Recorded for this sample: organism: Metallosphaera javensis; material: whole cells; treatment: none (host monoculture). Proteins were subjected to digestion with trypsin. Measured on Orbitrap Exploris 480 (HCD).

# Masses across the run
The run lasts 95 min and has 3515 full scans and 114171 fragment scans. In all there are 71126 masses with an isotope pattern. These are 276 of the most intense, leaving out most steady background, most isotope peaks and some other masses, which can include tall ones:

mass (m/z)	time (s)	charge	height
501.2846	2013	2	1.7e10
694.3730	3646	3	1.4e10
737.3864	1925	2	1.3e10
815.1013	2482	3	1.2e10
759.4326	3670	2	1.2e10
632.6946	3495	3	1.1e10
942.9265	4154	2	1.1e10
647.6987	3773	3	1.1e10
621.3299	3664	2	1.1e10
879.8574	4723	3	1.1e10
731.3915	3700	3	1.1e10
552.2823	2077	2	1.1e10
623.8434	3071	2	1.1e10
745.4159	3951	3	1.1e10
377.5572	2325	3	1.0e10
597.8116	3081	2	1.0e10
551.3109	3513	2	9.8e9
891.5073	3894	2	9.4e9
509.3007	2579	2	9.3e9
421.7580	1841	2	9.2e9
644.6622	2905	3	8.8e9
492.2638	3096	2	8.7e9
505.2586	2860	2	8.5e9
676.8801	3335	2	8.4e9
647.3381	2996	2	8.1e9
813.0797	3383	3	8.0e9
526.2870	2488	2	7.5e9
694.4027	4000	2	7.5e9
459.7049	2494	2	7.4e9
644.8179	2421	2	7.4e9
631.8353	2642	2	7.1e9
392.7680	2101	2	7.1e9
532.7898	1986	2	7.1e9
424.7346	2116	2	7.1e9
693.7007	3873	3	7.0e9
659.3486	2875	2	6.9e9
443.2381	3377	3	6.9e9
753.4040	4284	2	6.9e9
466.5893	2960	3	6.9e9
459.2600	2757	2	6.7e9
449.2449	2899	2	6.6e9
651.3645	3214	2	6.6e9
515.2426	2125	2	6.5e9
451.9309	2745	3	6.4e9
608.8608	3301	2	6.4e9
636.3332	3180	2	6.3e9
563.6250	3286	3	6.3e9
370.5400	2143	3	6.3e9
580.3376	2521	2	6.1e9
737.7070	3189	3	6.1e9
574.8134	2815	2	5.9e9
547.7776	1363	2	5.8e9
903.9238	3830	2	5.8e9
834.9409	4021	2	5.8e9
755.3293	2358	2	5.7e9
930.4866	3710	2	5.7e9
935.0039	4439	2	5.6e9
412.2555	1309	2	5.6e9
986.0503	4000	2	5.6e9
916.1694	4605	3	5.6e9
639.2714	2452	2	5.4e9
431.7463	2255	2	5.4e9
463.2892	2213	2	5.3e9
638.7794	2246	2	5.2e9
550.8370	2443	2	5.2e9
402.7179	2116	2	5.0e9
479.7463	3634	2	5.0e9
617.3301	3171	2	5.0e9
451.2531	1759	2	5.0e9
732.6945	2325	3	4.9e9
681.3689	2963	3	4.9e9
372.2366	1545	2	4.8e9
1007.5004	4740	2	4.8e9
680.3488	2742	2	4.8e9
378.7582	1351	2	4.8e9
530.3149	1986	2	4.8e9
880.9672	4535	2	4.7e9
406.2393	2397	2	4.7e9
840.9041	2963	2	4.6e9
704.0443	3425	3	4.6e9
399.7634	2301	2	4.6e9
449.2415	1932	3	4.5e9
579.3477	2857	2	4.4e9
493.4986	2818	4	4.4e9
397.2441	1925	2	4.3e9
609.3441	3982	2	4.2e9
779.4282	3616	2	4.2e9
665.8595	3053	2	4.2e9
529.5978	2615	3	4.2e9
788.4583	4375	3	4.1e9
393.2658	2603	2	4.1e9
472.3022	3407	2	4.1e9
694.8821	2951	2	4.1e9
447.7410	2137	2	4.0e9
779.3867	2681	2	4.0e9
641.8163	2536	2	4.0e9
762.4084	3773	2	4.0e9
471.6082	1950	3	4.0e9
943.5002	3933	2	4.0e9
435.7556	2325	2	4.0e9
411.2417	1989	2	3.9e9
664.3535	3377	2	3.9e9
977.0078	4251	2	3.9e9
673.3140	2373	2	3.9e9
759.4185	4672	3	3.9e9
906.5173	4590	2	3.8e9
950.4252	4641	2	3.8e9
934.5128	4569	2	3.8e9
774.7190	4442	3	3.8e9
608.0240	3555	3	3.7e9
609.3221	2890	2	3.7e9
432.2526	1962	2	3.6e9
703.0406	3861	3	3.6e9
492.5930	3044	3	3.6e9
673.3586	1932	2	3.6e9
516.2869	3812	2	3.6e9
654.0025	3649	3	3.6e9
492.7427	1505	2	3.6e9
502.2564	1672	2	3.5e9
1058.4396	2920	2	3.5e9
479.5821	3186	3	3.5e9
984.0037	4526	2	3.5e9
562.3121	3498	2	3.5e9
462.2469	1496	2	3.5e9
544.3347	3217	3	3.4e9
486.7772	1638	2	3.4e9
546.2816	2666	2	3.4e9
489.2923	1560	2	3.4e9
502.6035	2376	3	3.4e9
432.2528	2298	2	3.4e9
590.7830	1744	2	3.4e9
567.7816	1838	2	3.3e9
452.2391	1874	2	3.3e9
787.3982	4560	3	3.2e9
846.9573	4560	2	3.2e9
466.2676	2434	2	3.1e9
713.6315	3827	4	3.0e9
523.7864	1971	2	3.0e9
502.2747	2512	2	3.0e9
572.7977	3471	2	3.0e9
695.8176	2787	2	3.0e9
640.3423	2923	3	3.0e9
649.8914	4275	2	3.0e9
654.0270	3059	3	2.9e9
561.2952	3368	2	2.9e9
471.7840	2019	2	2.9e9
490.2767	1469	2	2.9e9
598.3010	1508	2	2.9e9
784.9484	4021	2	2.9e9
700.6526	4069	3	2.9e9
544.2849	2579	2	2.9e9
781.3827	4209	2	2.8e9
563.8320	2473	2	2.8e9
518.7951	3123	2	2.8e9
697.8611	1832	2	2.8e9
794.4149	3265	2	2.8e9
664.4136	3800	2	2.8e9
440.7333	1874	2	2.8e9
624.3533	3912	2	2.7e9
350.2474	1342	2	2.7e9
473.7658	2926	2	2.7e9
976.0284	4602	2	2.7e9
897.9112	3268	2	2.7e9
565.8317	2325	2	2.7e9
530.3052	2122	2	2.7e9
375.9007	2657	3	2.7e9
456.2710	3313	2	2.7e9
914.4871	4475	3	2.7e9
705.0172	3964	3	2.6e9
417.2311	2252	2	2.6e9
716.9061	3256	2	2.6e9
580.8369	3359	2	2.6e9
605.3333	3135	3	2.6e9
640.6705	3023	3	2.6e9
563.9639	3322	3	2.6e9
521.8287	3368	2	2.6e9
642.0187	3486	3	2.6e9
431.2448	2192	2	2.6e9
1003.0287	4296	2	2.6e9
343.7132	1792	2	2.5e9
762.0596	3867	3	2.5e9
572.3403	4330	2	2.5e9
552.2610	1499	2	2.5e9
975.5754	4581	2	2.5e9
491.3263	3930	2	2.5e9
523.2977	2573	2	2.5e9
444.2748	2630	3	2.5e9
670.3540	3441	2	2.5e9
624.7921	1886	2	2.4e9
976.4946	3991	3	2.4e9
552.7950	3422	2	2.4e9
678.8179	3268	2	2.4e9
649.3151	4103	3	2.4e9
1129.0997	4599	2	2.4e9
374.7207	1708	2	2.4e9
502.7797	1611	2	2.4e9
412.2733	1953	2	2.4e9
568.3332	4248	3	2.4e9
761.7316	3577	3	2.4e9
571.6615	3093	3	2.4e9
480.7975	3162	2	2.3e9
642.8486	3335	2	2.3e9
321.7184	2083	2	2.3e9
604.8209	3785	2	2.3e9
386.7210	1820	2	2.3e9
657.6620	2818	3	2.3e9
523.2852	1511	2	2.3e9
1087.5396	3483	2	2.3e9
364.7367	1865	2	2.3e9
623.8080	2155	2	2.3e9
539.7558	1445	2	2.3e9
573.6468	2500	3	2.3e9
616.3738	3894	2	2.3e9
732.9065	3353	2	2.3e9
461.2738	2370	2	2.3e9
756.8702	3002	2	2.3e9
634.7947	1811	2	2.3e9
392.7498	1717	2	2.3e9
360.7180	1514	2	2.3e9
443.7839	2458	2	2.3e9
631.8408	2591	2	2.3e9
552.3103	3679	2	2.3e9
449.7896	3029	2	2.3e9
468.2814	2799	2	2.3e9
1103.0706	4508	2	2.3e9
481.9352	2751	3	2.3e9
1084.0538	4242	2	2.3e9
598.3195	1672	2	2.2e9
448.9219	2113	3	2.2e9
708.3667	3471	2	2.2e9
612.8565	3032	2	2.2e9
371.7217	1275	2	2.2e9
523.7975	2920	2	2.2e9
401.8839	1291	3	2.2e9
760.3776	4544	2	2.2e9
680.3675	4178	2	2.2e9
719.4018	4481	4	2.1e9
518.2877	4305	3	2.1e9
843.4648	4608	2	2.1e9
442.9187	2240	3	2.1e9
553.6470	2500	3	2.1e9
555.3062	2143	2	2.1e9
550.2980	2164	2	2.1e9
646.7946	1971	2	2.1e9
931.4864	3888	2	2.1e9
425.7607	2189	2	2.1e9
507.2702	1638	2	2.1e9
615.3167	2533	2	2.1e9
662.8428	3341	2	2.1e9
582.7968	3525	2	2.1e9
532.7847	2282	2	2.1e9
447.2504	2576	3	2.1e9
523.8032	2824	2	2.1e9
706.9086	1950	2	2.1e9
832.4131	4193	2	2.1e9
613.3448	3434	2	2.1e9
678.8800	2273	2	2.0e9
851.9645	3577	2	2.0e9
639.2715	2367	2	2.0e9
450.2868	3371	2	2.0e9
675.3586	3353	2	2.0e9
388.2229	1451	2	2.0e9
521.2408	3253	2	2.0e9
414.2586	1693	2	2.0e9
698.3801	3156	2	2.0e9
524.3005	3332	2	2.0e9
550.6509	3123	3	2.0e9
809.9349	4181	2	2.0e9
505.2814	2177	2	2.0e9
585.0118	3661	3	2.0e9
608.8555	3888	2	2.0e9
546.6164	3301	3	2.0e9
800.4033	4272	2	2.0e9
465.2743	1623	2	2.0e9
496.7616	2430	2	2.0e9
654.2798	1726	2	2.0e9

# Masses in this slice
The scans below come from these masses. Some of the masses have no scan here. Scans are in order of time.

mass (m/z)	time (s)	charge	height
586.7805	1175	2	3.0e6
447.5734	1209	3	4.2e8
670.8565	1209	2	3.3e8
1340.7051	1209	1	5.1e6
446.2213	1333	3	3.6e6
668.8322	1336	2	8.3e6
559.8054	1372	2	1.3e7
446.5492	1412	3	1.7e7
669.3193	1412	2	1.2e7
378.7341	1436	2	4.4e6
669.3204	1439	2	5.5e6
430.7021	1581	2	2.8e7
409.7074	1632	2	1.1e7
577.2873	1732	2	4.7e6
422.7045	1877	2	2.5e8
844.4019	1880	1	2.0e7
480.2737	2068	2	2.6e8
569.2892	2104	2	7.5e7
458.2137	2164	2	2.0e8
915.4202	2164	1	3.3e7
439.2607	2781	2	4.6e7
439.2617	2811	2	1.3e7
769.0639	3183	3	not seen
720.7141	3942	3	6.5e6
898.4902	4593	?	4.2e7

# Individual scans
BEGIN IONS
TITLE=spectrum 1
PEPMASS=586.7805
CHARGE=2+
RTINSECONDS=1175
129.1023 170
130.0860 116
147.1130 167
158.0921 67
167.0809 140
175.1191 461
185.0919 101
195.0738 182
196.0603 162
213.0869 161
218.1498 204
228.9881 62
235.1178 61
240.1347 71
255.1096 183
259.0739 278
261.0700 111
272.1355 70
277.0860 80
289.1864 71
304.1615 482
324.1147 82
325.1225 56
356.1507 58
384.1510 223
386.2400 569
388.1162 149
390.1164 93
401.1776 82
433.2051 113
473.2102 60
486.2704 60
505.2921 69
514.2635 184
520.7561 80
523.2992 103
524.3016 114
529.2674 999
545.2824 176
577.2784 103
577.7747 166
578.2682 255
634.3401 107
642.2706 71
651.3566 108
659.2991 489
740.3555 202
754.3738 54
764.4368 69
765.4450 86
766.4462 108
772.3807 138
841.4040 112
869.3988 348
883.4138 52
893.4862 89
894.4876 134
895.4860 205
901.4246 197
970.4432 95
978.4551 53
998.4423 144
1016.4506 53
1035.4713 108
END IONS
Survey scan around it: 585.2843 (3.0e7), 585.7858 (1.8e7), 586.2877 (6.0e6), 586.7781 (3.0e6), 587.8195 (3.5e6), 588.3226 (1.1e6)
Top hit: DREIPEEER - 0.99
Ion assignments:
- y(1)-NH3+, 158.0921
- y(1)+, 175.1191
- b(2)-NH3+, 255.1096
- b(2)+, 272.1355
- y(2)+, 304.1615
- b(3)-NH3+, 384.1510
- b(3)+, 401.1776
- y(3)+, 433.2051
- a(4)+, 486.2704
- b(4)+, 514.2635
- y(8)-NH3++, 520.7561
- y(8)++, 529.2674
- p-H2O++, 577.7747
- p-NH3++, 578.2682
- y(5)-NH3+, 642.2706
- y(5)+, 659.2991
- b(6)+, 740.3555
- y(6)-H2O+, 754.3738
- y(6)+, 772.3807
- a(7)+, 841.4040
- b(7)+, 869.3988
- y(7)-H2O+, 883.4138
- y(7)+, 901.4246
- a(8)+, 970.4432
- b(8)+, 998.4423

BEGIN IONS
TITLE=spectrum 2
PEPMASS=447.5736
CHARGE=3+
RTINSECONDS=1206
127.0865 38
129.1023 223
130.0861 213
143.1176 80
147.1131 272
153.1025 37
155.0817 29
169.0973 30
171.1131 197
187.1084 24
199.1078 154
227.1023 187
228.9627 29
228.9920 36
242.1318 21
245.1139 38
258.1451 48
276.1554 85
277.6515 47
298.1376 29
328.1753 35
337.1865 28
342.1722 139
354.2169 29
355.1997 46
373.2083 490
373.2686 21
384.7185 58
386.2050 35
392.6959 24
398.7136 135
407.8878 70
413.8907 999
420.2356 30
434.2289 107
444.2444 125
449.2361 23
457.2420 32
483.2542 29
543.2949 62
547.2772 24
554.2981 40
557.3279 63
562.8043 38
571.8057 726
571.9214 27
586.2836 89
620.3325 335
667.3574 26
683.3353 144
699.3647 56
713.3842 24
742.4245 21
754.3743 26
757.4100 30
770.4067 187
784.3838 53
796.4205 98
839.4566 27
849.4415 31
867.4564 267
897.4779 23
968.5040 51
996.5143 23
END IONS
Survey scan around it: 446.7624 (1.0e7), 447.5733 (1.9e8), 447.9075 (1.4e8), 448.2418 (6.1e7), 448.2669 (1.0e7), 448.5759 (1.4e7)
Top hit: TPGGK[Methyl]EAELAPEK - 0.65; or TPGGKE[Methyl]AELAPEK - 0.25
Ion assignments for the leading candidate:
- PG-CO internal, 127.0865
- y(1)-H2O+, 129.1023
- y(1)-NH3+, 130.0861
- y(1)+, 147.1131
- PG internal, 155.0817
- AP internal, 169.0973
- a(2)+, 171.1131
- y(3)++, 187.1084
- b(2)+, 199.1078
- PE internal, 227.1023
- y(2)-H2O+, 258.1451
- y(2)+, 276.1554
- APE internal, 298.1376
- b(7)++, 328.1753
- y(3)-H2O+, 355.1997
- y(3)+, 373.2083
- GGK[Methyl]E internal, 386.2050
- b(8)++, 392.6959
- y(12)+++, 413.8907
- y(4)+, 444.2444
- b(9)++, 449.2361
- PGGK[Methyl]E internal, 483.2542
- y(10)++, 543.2949
- y(5)+, 557.3279
- y(11)-H2O++, 562.8043
- y(11)++, 571.8057
- y(12)++, 620.3325
- y(7)+, 757.4100
- b(8)+, 784.3838
- b(10)+, 968.5040

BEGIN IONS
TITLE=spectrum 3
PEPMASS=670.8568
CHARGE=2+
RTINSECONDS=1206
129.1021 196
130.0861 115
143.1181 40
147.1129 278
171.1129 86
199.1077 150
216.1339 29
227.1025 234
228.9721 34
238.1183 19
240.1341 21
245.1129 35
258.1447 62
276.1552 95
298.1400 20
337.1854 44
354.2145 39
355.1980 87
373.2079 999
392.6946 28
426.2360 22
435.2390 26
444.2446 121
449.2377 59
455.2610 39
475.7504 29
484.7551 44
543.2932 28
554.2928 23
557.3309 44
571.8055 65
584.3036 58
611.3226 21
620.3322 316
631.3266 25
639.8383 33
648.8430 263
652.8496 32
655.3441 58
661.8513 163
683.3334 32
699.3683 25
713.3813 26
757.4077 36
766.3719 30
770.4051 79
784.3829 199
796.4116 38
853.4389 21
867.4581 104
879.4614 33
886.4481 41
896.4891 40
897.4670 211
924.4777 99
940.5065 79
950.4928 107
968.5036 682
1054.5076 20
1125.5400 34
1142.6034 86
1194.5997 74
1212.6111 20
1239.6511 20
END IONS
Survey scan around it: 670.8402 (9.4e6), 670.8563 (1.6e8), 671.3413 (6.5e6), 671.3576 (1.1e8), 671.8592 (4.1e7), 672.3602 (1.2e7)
Top hit: TPGGK[Methyl]EAELAPEK - 0.90
Ion assignments:
- y(1)-H2O+, 129.1021
- y(1)-NH3+, 130.0861
- y(1)+, 147.1129
- a(2)+, 171.1129
- b(2)+, 199.1077
- PE internal, 227.1025
- b(3)-H2O+, 238.1183
- y(2)-H2O+, 258.1447
- y(2)+, 276.1552
- APE internal, 298.1400
- PGGK[Methyl] internal, 354.2145
- y(3)-H2O+, 355.1980
- y(3)+, 373.2079
- b(8)++, 392.6946
- y(4)-H2O+, 426.2360
- y(4)+, 444.2446
- b(9)++, 449.2377
- b(5)+, 455.2610
- b(10)-H2O++, 475.7504
- b(10)++, 484.7551
- y(10)++, 543.2932
- PGGK[Methyl]EA internal, 554.2928
- y(5)+, 557.3309
- y(11)++, 571.8055
- b(6)+, 584.3036
- y(12)-H2O++, 611.3226
- y(12)++, 620.3322
- b(7)+, 655.3441
- p-H2O++, 661.8513
- y(7)+, 757.4077
- b(8)-H2O+, 766.3719
- b(8)+, 784.3829
- b(9)-H2O+, 879.4614
- y(8)+, 886.4481
- b(9)+, 897.4670
- a(10)+, 940.5065
- b(10)-H2O+, 950.4928
- b(10)+, 968.5036
- y(11)+, 1142.6034
- b(12)+, 1194.5997
- y(12)+, 1239.6511

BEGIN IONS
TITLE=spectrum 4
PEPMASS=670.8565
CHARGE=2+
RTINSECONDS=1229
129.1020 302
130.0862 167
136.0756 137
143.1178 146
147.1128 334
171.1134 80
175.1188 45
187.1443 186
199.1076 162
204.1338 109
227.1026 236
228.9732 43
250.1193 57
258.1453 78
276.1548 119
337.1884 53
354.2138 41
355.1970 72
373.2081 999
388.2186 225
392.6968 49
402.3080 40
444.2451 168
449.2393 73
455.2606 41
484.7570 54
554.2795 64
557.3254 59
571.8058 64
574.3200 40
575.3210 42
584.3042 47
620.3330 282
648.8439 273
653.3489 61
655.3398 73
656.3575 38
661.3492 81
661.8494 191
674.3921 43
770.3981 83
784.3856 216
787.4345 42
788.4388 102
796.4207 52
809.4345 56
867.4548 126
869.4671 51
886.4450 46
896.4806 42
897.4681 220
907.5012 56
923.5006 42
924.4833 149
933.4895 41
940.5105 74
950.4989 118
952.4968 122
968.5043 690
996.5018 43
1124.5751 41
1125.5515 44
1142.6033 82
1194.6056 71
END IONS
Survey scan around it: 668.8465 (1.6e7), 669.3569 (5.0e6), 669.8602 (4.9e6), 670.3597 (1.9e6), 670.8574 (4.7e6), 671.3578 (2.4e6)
The same precursor as scan 3 and at about the same time. Recurring here: scan 3's y(2)+, y(3)+, y(4)+, y(5)+, y(8)+, y(11)+, y(11)++ and y(12)++.
Top hit: TPGGK[Methyl]EAELAPEK - 0.85
Ion assignments:
- y(1)-H2O+, 129.1020
- y(1)-NH3+, 130.0862
- y(1)+, 147.1128
- a(2)+, 171.1134
- b(2)+, 199.1076
- PE internal, 227.1026
- y(2)-H2O+, 258.1453
- y(2)+, 276.1548
- PGGK[Methyl] internal, 354.2138
- y(3)-H2O+, 355.1970
- y(3)+, 373.2081
- b(8)++, 392.6968
- y(4)+, 444.2451
- b(9)++, 449.2393
- b(5)+, 455.2606
- b(10)++, 484.7570
- y(5)+, 557.3254
- y(11)++, 571.8058
- b(6)+, 584.3042
- y(12)++, 620.3330
- b(7)+, 655.3398
- p-H2O++, 661.8494
- b(8)+, 784.3856
- a(9)+, 869.4671
- y(8)+, 886.4450
- b(9)+, 897.4681
- a(10)+, 940.5105
- b(10)-H2O+, 950.4989
- b(10)+, 968.5043
- y(11)+, 1142.6033
- b(12)+, 1194.6056

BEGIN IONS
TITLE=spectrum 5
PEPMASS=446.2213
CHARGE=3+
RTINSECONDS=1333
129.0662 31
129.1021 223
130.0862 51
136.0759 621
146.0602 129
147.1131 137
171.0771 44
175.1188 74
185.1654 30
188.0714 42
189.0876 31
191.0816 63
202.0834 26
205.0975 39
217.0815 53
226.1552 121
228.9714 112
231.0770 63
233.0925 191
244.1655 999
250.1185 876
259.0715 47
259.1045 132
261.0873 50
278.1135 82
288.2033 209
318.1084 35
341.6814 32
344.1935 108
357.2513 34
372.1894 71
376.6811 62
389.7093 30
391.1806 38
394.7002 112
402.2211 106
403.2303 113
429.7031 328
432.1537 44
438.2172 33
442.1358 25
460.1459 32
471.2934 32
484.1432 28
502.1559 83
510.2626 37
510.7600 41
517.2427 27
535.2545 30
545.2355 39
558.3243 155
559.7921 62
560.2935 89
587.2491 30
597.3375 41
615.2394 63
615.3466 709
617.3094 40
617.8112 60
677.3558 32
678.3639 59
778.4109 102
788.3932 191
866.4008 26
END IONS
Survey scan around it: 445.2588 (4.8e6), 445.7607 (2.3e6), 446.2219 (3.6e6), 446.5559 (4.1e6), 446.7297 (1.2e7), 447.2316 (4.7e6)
Top hit: ENVKENGYDLR - 0.90
Ion assignments:
- Imm-Y, 136.0759
- y(1)+, 175.1188
- y(2)+, 288.2033
- y(3)+, 403.2303
- y(7)+, 866.4008

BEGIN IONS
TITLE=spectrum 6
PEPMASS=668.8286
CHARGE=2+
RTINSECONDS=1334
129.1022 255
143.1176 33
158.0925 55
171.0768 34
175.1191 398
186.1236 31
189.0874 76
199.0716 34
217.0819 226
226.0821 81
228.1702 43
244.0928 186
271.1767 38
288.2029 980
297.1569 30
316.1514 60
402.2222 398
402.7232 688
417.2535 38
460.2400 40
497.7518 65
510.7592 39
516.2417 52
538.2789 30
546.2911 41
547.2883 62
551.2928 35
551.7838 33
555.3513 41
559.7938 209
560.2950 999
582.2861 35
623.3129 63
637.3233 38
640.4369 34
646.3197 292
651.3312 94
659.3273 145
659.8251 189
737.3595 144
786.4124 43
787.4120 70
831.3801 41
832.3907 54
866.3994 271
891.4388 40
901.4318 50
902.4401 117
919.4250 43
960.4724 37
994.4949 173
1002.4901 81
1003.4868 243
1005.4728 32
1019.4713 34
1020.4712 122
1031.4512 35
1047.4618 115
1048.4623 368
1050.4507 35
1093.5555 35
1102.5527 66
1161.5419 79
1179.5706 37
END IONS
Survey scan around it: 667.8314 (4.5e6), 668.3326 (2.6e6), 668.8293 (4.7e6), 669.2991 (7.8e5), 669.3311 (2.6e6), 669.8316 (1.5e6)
Same neutral mass as scan 5, at another charge and at about the same time. The peaks in common include scan 5's y(1)+, y(2)+ and y(7)+.
Top hit: ENVKENGYDLR - 0.99
Ion assignments:
- y(1)-NH3+, 158.0925
- y(1)+, 175.1191
- b(2)-H2O+, 226.0821
- b(2)+, 244.0928
- y(2)-NH3+, 271.1767
- y(2)+, 288.2029
- y(8)++, 497.7518
- y(9)-H2O++, 538.2789
- y(9)++, 547.2883
- b(5)-H2O+, 582.2861
- y(5)+, 623.3129
- p-H2O++, 659.8251
- y(6)+, 737.3595
- y(7)+, 866.3994
- y(8)+, 994.4949
- b(9)-H2O+, 1031.4512
- y(9)+, 1093.5555

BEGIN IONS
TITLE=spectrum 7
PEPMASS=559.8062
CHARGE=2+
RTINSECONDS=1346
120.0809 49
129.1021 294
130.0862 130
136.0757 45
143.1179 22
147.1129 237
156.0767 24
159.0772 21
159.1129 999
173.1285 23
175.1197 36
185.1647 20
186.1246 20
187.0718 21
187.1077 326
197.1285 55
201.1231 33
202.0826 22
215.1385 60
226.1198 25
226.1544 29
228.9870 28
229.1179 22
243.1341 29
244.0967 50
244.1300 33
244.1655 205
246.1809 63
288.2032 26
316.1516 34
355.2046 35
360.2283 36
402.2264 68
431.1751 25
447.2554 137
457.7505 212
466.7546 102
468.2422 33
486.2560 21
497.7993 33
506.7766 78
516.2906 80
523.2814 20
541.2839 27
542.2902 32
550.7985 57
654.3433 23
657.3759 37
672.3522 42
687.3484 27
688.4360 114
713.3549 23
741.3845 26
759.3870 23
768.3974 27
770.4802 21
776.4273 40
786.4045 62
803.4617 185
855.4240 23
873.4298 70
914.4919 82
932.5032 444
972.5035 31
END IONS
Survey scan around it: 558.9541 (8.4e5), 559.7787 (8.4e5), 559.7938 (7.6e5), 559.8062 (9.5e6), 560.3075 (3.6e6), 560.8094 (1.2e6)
Top hit: SVEDKLSNVK - 0.99
Ion assignments:
- y(1)-H2O+, 129.1021
- y(1)-NH3+, 130.0862
- y(1)+, 147.1129
- a(2)+, 159.1129
- LS-CO internal, 173.1285
- b(2)+, 187.1077
- LS internal, 201.1231
- SN internal, 202.0826
- VE internal, 229.1179
- DK internal, 244.1300
- y(2)+, 246.1809
- b(3)+, 316.1516
- y(3)+, 360.2283
- b(4)+, 431.1751
- y(4)+, 447.2554
- y(8)-H2O++, 457.7505
- y(8)++, 466.7546
- EDKL internal, 486.2560
- y(9)++, 516.2906
- p-H2O++, 550.7985
- b(6)-H2O+, 654.3433
- b(6)+, 672.3522
- y(6)+, 688.4360
- b(7)-H2O+, 741.3845
- b(7)+, 759.3870
- y(7)+, 803.4617
- b(8)-H2O+, 855.4240
- b(8)+, 873.4298
- y(8)-H2O+, 914.4919
- y(8)+, 932.5032
- b(9)+, 972.5035

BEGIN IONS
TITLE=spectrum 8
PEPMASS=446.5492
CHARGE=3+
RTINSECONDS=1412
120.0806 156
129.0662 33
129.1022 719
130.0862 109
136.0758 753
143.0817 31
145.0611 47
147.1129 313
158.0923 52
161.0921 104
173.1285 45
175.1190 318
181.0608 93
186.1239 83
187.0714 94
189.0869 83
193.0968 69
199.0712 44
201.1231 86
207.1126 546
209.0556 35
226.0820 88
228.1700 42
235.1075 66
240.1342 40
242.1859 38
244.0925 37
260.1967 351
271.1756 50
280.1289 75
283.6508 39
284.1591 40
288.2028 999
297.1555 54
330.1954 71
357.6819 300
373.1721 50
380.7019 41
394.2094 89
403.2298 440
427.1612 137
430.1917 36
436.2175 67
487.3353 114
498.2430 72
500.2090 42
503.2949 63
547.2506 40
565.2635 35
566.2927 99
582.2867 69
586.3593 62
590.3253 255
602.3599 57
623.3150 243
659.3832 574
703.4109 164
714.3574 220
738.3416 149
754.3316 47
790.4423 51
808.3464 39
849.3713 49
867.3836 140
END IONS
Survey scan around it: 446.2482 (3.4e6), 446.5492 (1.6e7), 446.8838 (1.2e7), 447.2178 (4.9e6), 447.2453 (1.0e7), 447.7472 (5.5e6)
Relative to scan 6, the neutral mass is about 0.98 Da heavier. Recurring here: scan 6's b(2)+, y(1)+, y(2)+ and y(5)+. Shifted by that mass, divided by the ion's charge: scan 6's y(6)+ to 738.3416, y(7)+ to 867.3836, y(8)++ to 498.2430.
Top hit: ENVKEN[Deamidated]GYDLR - 0.99
Ion assignments:
- Imm-Y, 136.0758
- y(1)-NH3+, 158.0923
- y(1)+, 175.1190
- b(2)-H2O+, 226.0820
- b(2)+, 244.0925
- y(2)-NH3+, 271.1756
- y(4)++, 283.6508
- y(2)+, 288.2028
- KEN[Deamidated] internal, 373.1721
- y(3)+, 403.2298
- KEN[Deamidated]G internal, 430.1917
- y(8)++, 498.2430
- y(4)+, 566.2927
- b(5)-H2O+, 582.2867
- y(5)+, 623.3150
- y(6)+, 738.3416
- b(7)-H2O+, 754.3316
- y(7)-H2O+, 849.3713
- y(7)+, 867.3836

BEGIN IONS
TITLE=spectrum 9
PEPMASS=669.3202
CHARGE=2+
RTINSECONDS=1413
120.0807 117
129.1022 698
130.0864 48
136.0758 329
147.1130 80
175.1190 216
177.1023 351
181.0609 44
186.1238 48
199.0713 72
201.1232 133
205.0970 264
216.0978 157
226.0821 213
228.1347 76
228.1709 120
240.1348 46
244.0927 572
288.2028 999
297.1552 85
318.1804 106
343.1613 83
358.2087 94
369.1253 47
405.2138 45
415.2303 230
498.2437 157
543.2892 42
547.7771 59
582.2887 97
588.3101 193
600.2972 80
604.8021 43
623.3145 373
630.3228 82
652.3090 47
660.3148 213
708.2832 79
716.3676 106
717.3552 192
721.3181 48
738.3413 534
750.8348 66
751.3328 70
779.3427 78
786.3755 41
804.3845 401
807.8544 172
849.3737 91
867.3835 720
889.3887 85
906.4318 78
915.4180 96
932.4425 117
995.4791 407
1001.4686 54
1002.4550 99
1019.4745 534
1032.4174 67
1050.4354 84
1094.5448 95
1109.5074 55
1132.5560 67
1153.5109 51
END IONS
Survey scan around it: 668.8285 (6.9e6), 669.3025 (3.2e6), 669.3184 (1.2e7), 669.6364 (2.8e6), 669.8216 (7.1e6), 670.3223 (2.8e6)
The same neutral mass as scan 8, at another charge and at about the same time. Recurring here: that scan's b(2)+, y(1)+, y(2)+, y(5)+, y(6)+, y(7)+ and y(8)++.
Top hit: ENVKEN[Deamidated]GYDLR - 0.99
Ion assignments:
- Imm-Y, 136.0758
- y(1)+, 175.1190
- a(2)+, 216.0978
- b(2)-H2O+, 226.0821
- VK internal, 228.1709
- b(2)+, 244.0927
- y(2)+, 288.2028
- b(3)+, 343.1613
- y(8)++, 498.2437
- y(9)++, 547.7771
- b(5)-H2O+, 582.2887
- b(5)+, 600.2972
- y(10)++, 604.8021
- y(5)+, 623.3145
- p-H2O++, 660.3148
- y(6)-NH3+, 721.3181
- y(6)+, 738.3413
- y(7)-H2O+, 849.3737
- y(7)+, 867.3835
- y(8)+, 995.4791
- b(9)-H2O+, 1032.4174
- b(9)+, 1050.4354
- y(9)+, 1094.5448

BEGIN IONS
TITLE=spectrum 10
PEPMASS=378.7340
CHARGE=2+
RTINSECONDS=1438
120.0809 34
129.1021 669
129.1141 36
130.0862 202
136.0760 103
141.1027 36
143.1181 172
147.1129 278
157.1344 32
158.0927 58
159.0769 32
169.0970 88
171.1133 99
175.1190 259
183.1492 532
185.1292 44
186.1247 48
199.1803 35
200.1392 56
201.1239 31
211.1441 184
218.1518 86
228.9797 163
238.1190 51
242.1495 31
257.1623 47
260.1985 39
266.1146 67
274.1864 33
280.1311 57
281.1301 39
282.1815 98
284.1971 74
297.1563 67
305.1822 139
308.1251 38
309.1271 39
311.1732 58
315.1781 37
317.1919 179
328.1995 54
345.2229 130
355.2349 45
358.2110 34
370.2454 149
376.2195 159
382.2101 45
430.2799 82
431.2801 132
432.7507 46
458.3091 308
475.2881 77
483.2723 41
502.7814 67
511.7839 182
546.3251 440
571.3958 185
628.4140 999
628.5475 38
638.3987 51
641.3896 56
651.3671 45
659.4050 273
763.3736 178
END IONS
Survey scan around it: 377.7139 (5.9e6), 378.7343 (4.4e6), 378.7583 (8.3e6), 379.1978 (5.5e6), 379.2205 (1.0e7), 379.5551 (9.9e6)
Top hit: PLAVASAK - 0.99
Ion assignments:
- y(1)-H2O+, 129.1021
- y(1)-NH3+, 130.0862
- y(1)+, 147.1129
- a(2)+, 183.1492
- y(2)-H2O+, 200.1392
- y(2)-NH3+, 201.1239
- b(2)+, 211.1441
- y(2)+, 218.1518
- AVA internal, 242.1495
- b(3)+, 282.1815
- LAV internal, 284.1971
- y(3)+, 305.1822
- LAVA internal, 355.2349
- y(4)-H2O+, 358.2110
- y(4)+, 376.2195
- y(5)+, 475.2881
- y(6)+, 546.3251
- y(7)+, 659.4050

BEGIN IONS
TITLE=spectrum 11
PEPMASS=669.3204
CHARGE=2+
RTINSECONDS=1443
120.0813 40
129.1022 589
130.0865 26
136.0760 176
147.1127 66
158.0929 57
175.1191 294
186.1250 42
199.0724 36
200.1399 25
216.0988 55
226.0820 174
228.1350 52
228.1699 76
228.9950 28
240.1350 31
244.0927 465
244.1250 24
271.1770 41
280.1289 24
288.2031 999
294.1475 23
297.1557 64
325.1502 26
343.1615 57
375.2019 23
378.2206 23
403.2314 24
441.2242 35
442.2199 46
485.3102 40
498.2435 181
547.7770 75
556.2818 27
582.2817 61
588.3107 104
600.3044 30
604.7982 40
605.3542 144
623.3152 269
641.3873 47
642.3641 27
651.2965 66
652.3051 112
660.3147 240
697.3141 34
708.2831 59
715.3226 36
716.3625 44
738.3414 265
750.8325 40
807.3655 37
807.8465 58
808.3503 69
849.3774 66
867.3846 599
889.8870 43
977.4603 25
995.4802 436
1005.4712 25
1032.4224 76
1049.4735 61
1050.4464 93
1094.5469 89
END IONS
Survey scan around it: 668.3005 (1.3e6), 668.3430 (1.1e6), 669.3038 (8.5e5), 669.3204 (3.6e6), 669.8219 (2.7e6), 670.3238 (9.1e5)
The same precursor as scan 9. Recurring here: scan 9's y(5)+, y(6)+, y(7)+, y(8)+, y(8)++, y(9)+, y(9)++ and y(10)++.
Top hit: ENVKEN[Deamidated]GYDLR - 0.99
Ion assignments:
- Imm-Y, 136.0760
- y(1)-NH3+, 158.0929
- y(1)+, 175.1191
- a(2)+, 216.0988
- b(2)-H2O+, 226.0820
- VK internal, 228.1699
- b(2)+, 244.0927
- y(2)-NH3+, 271.1770
- y(2)+, 288.2031
- b(3)-H2O+, 325.1502
- b(3)+, 343.1615
- y(3)+, 403.2314
- y(8)++, 498.2435
- y(9)++, 547.7770
- b(5)+, 600.3044
- y(10)++, 604.7982
- y(5)+, 623.3152
- p-H2O++, 660.3147
- b(6)-H2O+, 697.3141
- b(6)+, 715.3226
- y(6)+, 738.3414
- y(7)-H2O+, 849.3774
- y(7)+, 867.3846
- y(8)-H2O+, 977.4603
- y(8)+, 995.4802
- b(9)-H2O+, 1032.4224
- b(9)+, 1050.4464
- y(9)+, 1094.5469

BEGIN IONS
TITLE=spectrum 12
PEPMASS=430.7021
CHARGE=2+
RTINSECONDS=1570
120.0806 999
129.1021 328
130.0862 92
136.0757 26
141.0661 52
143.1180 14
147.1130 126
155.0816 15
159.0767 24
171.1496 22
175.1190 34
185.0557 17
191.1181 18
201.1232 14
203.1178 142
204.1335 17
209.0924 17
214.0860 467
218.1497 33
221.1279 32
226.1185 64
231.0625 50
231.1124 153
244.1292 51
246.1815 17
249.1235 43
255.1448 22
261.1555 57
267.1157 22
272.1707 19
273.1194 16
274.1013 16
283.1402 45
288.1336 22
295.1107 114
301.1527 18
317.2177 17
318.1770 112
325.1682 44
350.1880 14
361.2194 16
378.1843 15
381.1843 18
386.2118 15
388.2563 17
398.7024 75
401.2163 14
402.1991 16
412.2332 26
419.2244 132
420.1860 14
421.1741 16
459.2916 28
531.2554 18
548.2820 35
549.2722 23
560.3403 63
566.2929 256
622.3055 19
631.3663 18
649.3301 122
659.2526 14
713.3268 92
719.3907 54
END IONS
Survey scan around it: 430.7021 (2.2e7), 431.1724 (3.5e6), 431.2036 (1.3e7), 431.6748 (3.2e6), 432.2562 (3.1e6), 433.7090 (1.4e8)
Top hit: FM[Oxidation]FTGNK - 0.99
Ion assignments:
- Imm-F, 120.0806
- y(1)-H2O+, 129.1021
- y(1)-NH3+, 130.0862
- TG-H2O internal, 141.0661
- y(1)+, 147.1130
- TG internal, 159.0767
- FT-CO internal, 221.1279
- b(2)-CH4SO+, 231.1124
- y(2)-NH3+, 244.1292
- FT internal, 249.1235
- y(2)+, 261.1555
- a(2)+, 267.1157
- TGN internal, 273.1194
- b(2)+, 295.1107
- y(3)-NH3+, 301.1527
- y(3)+, 318.1770
- p-CH4SO++, 398.7024
- y(4)-H2O+, 401.2163
- y(4)-NH3+, 402.1991
- y(4)+, 419.2244
- FTGN internal, 420.1860
- y(5)-H2O+, 548.2820
- y(5)-NH3+, 549.2722
- y(5)+, 566.2929
- y(6)-CH4SO+, 649.3301
- y(6)+, 713.3268

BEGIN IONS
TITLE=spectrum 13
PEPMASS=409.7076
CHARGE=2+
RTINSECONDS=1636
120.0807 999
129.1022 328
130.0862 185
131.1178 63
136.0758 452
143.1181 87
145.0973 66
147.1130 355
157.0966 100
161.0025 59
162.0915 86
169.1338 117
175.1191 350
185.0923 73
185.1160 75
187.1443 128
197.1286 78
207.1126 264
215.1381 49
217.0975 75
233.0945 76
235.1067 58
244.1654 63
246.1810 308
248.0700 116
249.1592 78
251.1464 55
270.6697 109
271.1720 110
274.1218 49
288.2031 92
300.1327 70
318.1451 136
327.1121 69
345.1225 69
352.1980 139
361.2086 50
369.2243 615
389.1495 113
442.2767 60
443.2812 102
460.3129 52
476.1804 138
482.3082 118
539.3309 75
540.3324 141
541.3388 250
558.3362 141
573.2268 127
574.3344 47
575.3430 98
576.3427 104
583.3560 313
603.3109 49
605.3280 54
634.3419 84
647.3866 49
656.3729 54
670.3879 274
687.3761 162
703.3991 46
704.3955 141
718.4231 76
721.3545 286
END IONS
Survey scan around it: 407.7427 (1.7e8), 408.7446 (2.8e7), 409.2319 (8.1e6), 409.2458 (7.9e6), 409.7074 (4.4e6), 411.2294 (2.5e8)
Top hit: PSC[Carbamidomethyl]LDVK - 0.99
Ion assignments:
- y(1)-H2O+, 129.1022
- y(1)-NH3+, 130.0862
- y(1)+, 147.1130
- a(2)+, 157.0966
- b(2)+, 185.0923
- y(2)+, 246.1810
- b(3)-H2O+, 327.1121
- b(3)+, 345.1225
- y(3)+, 361.2086
- b(5)+, 573.2268
- y(6)+, 721.3545

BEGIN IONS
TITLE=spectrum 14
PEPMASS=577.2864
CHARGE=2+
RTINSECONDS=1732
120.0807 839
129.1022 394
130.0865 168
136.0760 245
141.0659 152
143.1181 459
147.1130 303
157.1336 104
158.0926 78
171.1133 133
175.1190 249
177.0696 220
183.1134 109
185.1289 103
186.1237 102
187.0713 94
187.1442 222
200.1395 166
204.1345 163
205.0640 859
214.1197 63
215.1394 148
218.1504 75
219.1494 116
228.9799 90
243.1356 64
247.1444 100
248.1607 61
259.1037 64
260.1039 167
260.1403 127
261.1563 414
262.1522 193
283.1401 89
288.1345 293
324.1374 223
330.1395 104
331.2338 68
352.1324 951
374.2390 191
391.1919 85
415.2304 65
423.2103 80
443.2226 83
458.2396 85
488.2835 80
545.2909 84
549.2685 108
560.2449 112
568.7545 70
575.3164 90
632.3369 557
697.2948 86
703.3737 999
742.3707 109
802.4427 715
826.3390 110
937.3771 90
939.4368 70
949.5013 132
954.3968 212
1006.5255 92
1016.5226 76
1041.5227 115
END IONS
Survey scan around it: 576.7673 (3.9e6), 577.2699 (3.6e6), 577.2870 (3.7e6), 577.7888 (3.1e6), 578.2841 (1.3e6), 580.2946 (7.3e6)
Top hit: M[Oxidation]GFVAGSNIGGK - 0.99
Ion assignments:
- Imm-F, 120.0807
- y(1)-H2O+, 129.1022
- y(1)-NH3+, 130.0865
- b(2)-CH4SO+, 141.0659
- VA-CO internal, 143.1181
- y(1)+, 147.1130
- VA internal, 171.1133
- a(2)+, 177.0696
- y(2)-H2O+, 186.1237
- y(2)+, 204.1345
- b(2)+, 205.0640
- FV-CO internal, 219.1494
- FV internal, 247.1444
- GSN internal, 259.1037
- y(3)+, 261.1563
- b(3)-CH4SO+, 288.1345
- a(3)+, 324.1374
- AGSN internal, 330.1395
- b(3)+, 352.1324
- y(4)+, 374.2390
- b(5)-CH4SO+, 458.2396
- y(5)+, 488.2835
- p-CH4SO++, 545.2909
- y(6)+, 575.3164
- y(7)+, 632.3369
- y(8)+, 703.3737
- y(9)+, 802.4427
- y(11)+, 1006.5255

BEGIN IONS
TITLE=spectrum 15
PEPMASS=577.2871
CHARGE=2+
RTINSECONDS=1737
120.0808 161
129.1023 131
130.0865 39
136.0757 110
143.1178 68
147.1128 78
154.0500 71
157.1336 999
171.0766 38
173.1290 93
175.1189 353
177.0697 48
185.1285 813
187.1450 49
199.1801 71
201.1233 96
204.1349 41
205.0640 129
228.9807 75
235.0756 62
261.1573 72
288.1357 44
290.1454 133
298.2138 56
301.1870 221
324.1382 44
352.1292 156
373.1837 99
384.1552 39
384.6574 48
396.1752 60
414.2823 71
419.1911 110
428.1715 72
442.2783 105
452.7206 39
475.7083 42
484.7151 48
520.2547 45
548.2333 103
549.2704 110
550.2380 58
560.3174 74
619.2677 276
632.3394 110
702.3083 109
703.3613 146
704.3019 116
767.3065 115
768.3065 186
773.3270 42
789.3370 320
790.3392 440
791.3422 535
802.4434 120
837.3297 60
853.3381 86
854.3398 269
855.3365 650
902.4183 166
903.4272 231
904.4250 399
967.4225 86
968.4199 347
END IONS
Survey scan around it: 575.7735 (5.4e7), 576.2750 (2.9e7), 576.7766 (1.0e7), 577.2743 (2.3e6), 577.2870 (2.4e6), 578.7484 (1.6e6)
Same precursor as scan 14 and at about the same time. Recurring here: that scan's b(2)+, b(3)+, y(1)+, y(2)+, y(3)+, y(7)+, y(8)+ and y(9)+.
Top hit: M[Oxidation]GFVAGSNIGGK - 0.90
Ion assignments:
- Imm-F, 120.0808
- y(1)-H2O+, 129.1023
- y(1)-NH3+, 130.0865
- y(1)+, 147.1128
- a(2)+, 177.0697
- y(2)+, 204.1349
- b(2)+, 205.0640
- y(3)+, 261.1573
- b(3)-CH4SO+, 288.1357
- a(3)+, 324.1382
- b(3)+, 352.1292
- y(7)+, 632.3394
- y(8)+, 703.3613
- y(9)+, 802.4434
Probably co-isolated: ALLSM[Oxidation]AEEDR (2+), giving y(1)+ 175.1189, b(2)+ 185.1285, y(2)+ 290.1454, b(3)+ 298.2138, y(3)+ 419.1911, y(4)+ 548.2333, y(5)+ 619.2677, y(7)+ 853.3381

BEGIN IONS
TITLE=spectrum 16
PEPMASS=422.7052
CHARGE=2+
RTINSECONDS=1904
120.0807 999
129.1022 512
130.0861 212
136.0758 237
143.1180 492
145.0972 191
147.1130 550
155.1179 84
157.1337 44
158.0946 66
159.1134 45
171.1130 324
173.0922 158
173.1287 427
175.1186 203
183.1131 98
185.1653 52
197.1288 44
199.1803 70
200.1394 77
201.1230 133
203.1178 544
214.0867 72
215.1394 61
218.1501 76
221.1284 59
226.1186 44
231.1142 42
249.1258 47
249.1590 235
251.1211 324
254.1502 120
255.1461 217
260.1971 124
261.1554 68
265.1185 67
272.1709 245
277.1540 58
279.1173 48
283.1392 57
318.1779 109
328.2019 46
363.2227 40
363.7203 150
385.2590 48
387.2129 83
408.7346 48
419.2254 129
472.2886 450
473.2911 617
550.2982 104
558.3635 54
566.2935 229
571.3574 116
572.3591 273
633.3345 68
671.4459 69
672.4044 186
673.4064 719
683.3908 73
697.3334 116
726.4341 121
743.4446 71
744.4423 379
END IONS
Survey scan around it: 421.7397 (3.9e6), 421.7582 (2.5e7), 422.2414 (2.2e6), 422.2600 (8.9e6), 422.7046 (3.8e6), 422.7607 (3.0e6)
Compared with scan 12, the neutral mass is about 15.99 Da lighter. Shared peaks include that scan's y(1)+, y(2)+, y(3)+, y(4)+ and y(5)+. Moved by the same mass: scan 12's b(2)+ to 279.1173, y(6)+ to 697.3334.
Top hit: FMFTGNK - 0.99
Ion assignments:
- Imm-F, 120.0807
- y(1)-H2O+, 129.1022
- y(1)-NH3+, 130.0861
- y(1)+, 147.1130
- a(2)+, 251.1211
- y(2)+, 261.1554
- b(2)+, 279.1173
- y(3)+, 318.1779
- y(4)+, 419.2254
- y(5)+, 566.2935
- y(6)+, 697.3334
Probably co-isolated: VATVSLPR (2+), giving b(2)+ 171.1130, y(1)+ 175.1186, y(2)+ 272.1709, y(3)+ 385.2590, y(4)+ 472.2886, y(5)+ 571.3574, y(6)+ 672.4044, y(7)+ 743.4446

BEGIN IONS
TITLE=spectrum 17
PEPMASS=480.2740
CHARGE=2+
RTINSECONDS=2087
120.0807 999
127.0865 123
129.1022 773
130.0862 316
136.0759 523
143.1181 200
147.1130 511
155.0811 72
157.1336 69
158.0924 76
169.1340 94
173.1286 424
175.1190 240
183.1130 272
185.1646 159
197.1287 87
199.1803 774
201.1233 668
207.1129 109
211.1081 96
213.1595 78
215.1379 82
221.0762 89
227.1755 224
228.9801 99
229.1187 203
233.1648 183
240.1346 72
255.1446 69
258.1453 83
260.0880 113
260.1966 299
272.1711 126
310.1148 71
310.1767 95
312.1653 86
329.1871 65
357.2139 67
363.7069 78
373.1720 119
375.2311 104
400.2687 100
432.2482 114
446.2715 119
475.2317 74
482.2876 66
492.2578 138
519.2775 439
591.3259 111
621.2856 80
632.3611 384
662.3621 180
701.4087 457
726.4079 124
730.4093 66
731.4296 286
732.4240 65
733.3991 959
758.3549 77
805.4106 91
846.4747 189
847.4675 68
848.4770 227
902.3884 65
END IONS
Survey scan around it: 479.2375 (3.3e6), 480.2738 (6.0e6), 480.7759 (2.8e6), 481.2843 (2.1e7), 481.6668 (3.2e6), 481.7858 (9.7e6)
Top hit: unassigned

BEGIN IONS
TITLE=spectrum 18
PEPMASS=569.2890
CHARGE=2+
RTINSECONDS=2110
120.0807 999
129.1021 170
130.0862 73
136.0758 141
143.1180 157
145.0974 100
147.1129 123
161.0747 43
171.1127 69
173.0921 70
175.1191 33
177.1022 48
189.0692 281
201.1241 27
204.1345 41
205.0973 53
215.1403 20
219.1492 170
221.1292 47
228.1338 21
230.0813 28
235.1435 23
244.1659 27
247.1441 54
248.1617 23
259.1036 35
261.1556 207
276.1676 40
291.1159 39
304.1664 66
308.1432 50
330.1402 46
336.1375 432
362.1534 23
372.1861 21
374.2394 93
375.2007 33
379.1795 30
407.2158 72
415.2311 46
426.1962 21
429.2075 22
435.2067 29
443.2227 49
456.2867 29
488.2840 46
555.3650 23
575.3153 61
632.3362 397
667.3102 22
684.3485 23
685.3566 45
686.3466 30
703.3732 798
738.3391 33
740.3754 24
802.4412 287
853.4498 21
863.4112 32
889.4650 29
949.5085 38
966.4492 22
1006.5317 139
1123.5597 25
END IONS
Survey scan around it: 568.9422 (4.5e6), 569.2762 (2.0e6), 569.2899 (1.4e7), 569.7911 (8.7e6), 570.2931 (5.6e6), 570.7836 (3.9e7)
Relative to scan 14, this peptide measures about 15.99 Da lighter. Shared peaks include scan 14's y(3)+, y(4)+, y(5)+, y(6)+, y(7)+, y(8)+, y(9)+ and y(11)+. Shifted by that mass: scan 14's b(2)+ to 189.0692, b(3)+ to 336.1375.
Top hit: MGFVAGSNIGGK - 0.99
Ion assignments:
- Imm-F, 120.0807
- y(1)-H2O+, 129.1021
- y(1)-NH3+, 130.0862
- VA-CO internal, 143.1180
- y(1)+, 147.1129
- a(2)+, 161.0747
- VA internal, 171.1127
- GF-CO internal, 177.1022
- b(2)+, 189.0692
- y(2)+, 204.1345
- GF internal, 205.0973
- FV-CO internal, 219.1492
- NI internal, 228.1338
- FV internal, 247.1441
- GSN internal, 259.1036
- y(3)+, 261.1556
- GFV internal, 304.1664
- a(3)+, 308.1432
- AGSN internal, 330.1402
- b(3)+, 336.1375
- GSNI internal, 372.1861
- y(4)+, 374.2394
- GFVA internal, 375.2007
- b(4)+, 435.2067
- y(5)+, 488.2840
- y(6)+, 575.3153
- y(7)+, 632.3362
- y(8)-H2O+, 685.3566
- y(8)-NH3+, 686.3466
- y(8)+, 703.3732
- y(9)+, 802.4412
- y(10)+, 949.5085
- y(11)+, 1006.5317

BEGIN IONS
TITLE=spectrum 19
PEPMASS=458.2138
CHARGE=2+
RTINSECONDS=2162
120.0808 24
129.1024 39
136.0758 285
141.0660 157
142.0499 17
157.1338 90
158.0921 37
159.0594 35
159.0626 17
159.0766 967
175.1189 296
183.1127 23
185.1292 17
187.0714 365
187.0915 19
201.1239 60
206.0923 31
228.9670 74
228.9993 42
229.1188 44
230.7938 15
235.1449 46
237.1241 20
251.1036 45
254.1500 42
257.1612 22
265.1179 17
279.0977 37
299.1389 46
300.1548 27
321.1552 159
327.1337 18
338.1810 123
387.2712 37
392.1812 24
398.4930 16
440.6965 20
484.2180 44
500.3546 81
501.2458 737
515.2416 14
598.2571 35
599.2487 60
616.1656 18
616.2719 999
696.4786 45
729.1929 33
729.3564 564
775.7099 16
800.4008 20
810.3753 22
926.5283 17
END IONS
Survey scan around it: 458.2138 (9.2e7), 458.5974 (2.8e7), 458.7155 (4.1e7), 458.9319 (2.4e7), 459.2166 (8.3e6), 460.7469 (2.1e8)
Top hit: DALDYYR - 0.99
Ion assignments:
- Imm-Y, 136.0758
- AL-CO internal, 157.1338
- y(1)-NH3+, 158.0921
- a(2)+, 159.0766
- y(1)+, 175.1189
- AL internal, 185.1292
- b(2)+, 187.0714
- LD-CO internal, 201.1239
- LD internal, 229.1188
- DY-CO internal, 251.1036
- DY internal, 279.0977
- YY-CO internal, 299.1389
- b(3)+, 300.1548
- y(2)-NH3+, 321.1552
- YY internal, 327.1337
- y(2)+, 338.1810
- LDY internal, 392.1812
- y(3)-NH3+, 484.2180
- y(3)+, 501.2458
- y(4)-H2O+, 598.2571
- y(4)-NH3+, 599.2487
- y(4)+, 616.2719
- y(5)+, 729.3564
- y(6)+, 800.4008
Probably co-isolated: YVGKDDPVLIVR (3+), giving y(3)+ 387.2712, y(4)+ 500.3546, y(6)+ 696.4786, y(8)+ 926.5283

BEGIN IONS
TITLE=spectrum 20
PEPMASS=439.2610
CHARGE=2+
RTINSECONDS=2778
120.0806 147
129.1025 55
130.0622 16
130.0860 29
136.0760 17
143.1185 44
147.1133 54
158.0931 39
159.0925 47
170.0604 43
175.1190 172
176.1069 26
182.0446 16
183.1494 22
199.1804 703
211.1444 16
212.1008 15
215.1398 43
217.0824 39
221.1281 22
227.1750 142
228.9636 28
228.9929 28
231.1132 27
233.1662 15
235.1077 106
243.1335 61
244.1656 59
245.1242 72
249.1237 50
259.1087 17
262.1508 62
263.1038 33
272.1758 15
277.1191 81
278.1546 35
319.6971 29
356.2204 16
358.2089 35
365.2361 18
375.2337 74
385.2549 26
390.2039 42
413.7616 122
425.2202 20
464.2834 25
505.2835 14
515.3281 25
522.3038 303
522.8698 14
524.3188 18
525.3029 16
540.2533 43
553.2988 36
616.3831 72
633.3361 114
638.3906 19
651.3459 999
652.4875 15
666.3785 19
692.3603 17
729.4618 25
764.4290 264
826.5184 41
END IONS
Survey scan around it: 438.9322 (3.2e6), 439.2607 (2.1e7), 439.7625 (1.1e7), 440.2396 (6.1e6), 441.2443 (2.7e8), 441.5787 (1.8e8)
Top hit: IIEFLSR - 0.99
Ion assignments:
- Imm-F, 120.0806
- y(1)-NH3+, 158.0931
- y(1)+, 175.1190
- a(2)+, 199.1804
- IE-CO internal, 215.1398
- b(2)+, 227.1750
- IE internal, 243.1335
- y(2)-NH3+, 245.1242
- EF-CO internal, 249.1237
- EF-H2O internal, 259.1087
- y(2)+, 262.1508
- EF internal, 277.1191
- b(3)+, 356.2204
- y(3)-NH3+, 358.2089
- y(3)+, 375.2337
- IEF internal, 390.2039
- y(4)+, 522.3038
- y(5)-H2O+, 633.3361
- y(5)+, 651.3459
- y(6)+, 764.4290

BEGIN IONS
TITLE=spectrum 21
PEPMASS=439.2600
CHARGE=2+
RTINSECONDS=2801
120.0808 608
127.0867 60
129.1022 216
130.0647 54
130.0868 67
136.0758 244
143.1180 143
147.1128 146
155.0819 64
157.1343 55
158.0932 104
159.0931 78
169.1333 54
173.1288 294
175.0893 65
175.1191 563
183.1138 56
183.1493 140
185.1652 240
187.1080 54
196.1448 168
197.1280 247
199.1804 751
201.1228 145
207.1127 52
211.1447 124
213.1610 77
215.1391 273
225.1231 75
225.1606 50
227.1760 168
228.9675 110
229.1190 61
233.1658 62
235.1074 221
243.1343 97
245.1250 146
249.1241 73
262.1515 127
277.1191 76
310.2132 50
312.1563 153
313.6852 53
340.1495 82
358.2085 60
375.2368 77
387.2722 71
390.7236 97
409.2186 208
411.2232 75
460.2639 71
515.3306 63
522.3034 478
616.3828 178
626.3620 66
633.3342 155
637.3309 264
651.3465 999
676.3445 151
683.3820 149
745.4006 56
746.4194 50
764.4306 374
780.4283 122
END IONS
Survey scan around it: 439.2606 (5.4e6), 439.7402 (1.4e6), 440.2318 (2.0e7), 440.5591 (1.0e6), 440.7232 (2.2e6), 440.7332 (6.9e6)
Same precursor as scan 20 and at about the same time. Recurring here: scan 20's b(2)+, y(1)+, y(2)+, y(3)+, y(4)+, y(5)+ and y(6)+.
Top hit: IIEFLSR - 0.99
Ion assignments:
- Imm-F, 120.0808
- y(1)-NH3+, 158.0932
- LS-CO internal, 173.1288
- y(1)+, 175.1191
- LS-H2O internal, 183.1138
- a(2)+, 199.1804
- LS internal, 201.1228
- IE-CO internal, 215.1391
- IE-H2O internal, 225.1231
- b(2)+, 227.1760
- IE internal, 243.1343
- y(2)-NH3+, 245.1250
- EF-CO internal, 249.1241
- y(2)+, 262.1515
- EF internal, 277.1191
- y(3)-NH3+, 358.2085
- y(3)+, 375.2368
- y(4)+, 522.3034
- y(5)-H2O+, 633.3342
- y(5)+, 651.3465
- y(6)-H2O+, 746.4194
- y(6)+, 764.4306

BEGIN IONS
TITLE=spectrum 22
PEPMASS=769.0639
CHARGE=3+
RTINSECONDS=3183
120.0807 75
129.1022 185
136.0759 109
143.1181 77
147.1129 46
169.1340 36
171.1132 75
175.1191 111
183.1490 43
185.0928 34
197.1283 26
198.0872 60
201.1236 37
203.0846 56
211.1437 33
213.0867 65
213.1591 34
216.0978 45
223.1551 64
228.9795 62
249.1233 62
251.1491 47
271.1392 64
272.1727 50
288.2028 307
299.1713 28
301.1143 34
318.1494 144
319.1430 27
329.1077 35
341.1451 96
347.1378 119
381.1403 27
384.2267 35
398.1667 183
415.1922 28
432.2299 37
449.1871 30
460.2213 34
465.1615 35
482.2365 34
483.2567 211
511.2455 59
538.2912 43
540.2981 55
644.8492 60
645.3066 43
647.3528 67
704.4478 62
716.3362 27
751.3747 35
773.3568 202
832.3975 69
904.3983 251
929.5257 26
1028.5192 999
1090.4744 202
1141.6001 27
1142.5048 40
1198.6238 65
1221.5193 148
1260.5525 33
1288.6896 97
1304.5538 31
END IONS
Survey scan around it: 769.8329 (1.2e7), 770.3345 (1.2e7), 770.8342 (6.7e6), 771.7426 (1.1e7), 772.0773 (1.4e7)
Top hit: HIGTDKSPIVIEEMTNYVEK with an M+2 precursor - 0.45
Ion assignments:
- y(1)-H2O+, 129.1022
- Imm-Y, 136.0759
- y(1)+, 147.1129
- a(2)+, 223.1551
- b(2)+, 251.1491
- y(5)-NH3++, 318.1494
- y(4)+, 538.2912
- y(9)+, 1142.5048

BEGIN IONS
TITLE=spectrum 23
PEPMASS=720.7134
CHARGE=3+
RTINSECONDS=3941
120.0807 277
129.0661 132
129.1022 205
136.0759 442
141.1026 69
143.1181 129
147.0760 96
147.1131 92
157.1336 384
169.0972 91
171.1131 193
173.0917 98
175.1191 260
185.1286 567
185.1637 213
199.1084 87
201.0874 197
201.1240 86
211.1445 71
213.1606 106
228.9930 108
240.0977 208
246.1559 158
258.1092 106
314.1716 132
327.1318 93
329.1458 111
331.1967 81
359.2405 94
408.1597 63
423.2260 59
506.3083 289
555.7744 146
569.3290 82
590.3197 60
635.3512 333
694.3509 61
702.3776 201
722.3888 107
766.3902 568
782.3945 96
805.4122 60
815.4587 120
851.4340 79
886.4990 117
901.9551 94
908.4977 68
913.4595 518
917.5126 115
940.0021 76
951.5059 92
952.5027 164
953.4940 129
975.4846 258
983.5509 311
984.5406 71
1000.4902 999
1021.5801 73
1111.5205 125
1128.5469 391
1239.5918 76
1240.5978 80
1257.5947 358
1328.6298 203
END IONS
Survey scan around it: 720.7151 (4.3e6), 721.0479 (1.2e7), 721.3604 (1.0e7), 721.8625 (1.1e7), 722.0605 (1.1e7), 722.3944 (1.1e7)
Top hit: unidentified

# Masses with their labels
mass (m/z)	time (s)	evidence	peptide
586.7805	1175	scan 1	DREIPEEER
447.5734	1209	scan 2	TPGGK[Methyl]EAELAPEK (site uncertain)
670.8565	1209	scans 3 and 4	TPGGK[Methyl]EAELAPEK
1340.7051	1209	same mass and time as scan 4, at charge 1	TPGGK[Methyl]EAELAPEK
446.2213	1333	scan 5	ENVKENGYDLR
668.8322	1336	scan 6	ENVKENGYDLR
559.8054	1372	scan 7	SVEDKLSNVK
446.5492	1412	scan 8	ENVKEN[Deamidated]GYDLR
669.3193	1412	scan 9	ENVKEN[Deamidated]GYDLR
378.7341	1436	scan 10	PLAVASAK
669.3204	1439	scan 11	ENVKEN[Deamidated]GYDLR
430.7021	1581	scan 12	FM[Oxidation]FTGNK
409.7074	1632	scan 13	PSC[Carbamidomethyl]LDVK
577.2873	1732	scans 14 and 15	M[Oxidation]GFVAGSNIGGK
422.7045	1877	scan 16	FMFTGNK
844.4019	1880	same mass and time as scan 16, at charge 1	FMFTGNK
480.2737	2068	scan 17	unlabelled
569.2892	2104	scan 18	MGFVAGSNIGGK
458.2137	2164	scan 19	DALDYYR
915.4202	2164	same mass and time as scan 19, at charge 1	DALDYYR
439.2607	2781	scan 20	IIEFLSR
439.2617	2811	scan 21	IIEFLSR
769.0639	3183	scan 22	HIGTDKSPIVIEEMTNYVEK with an M+2 precursor (only a guess)
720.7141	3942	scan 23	unlabelled
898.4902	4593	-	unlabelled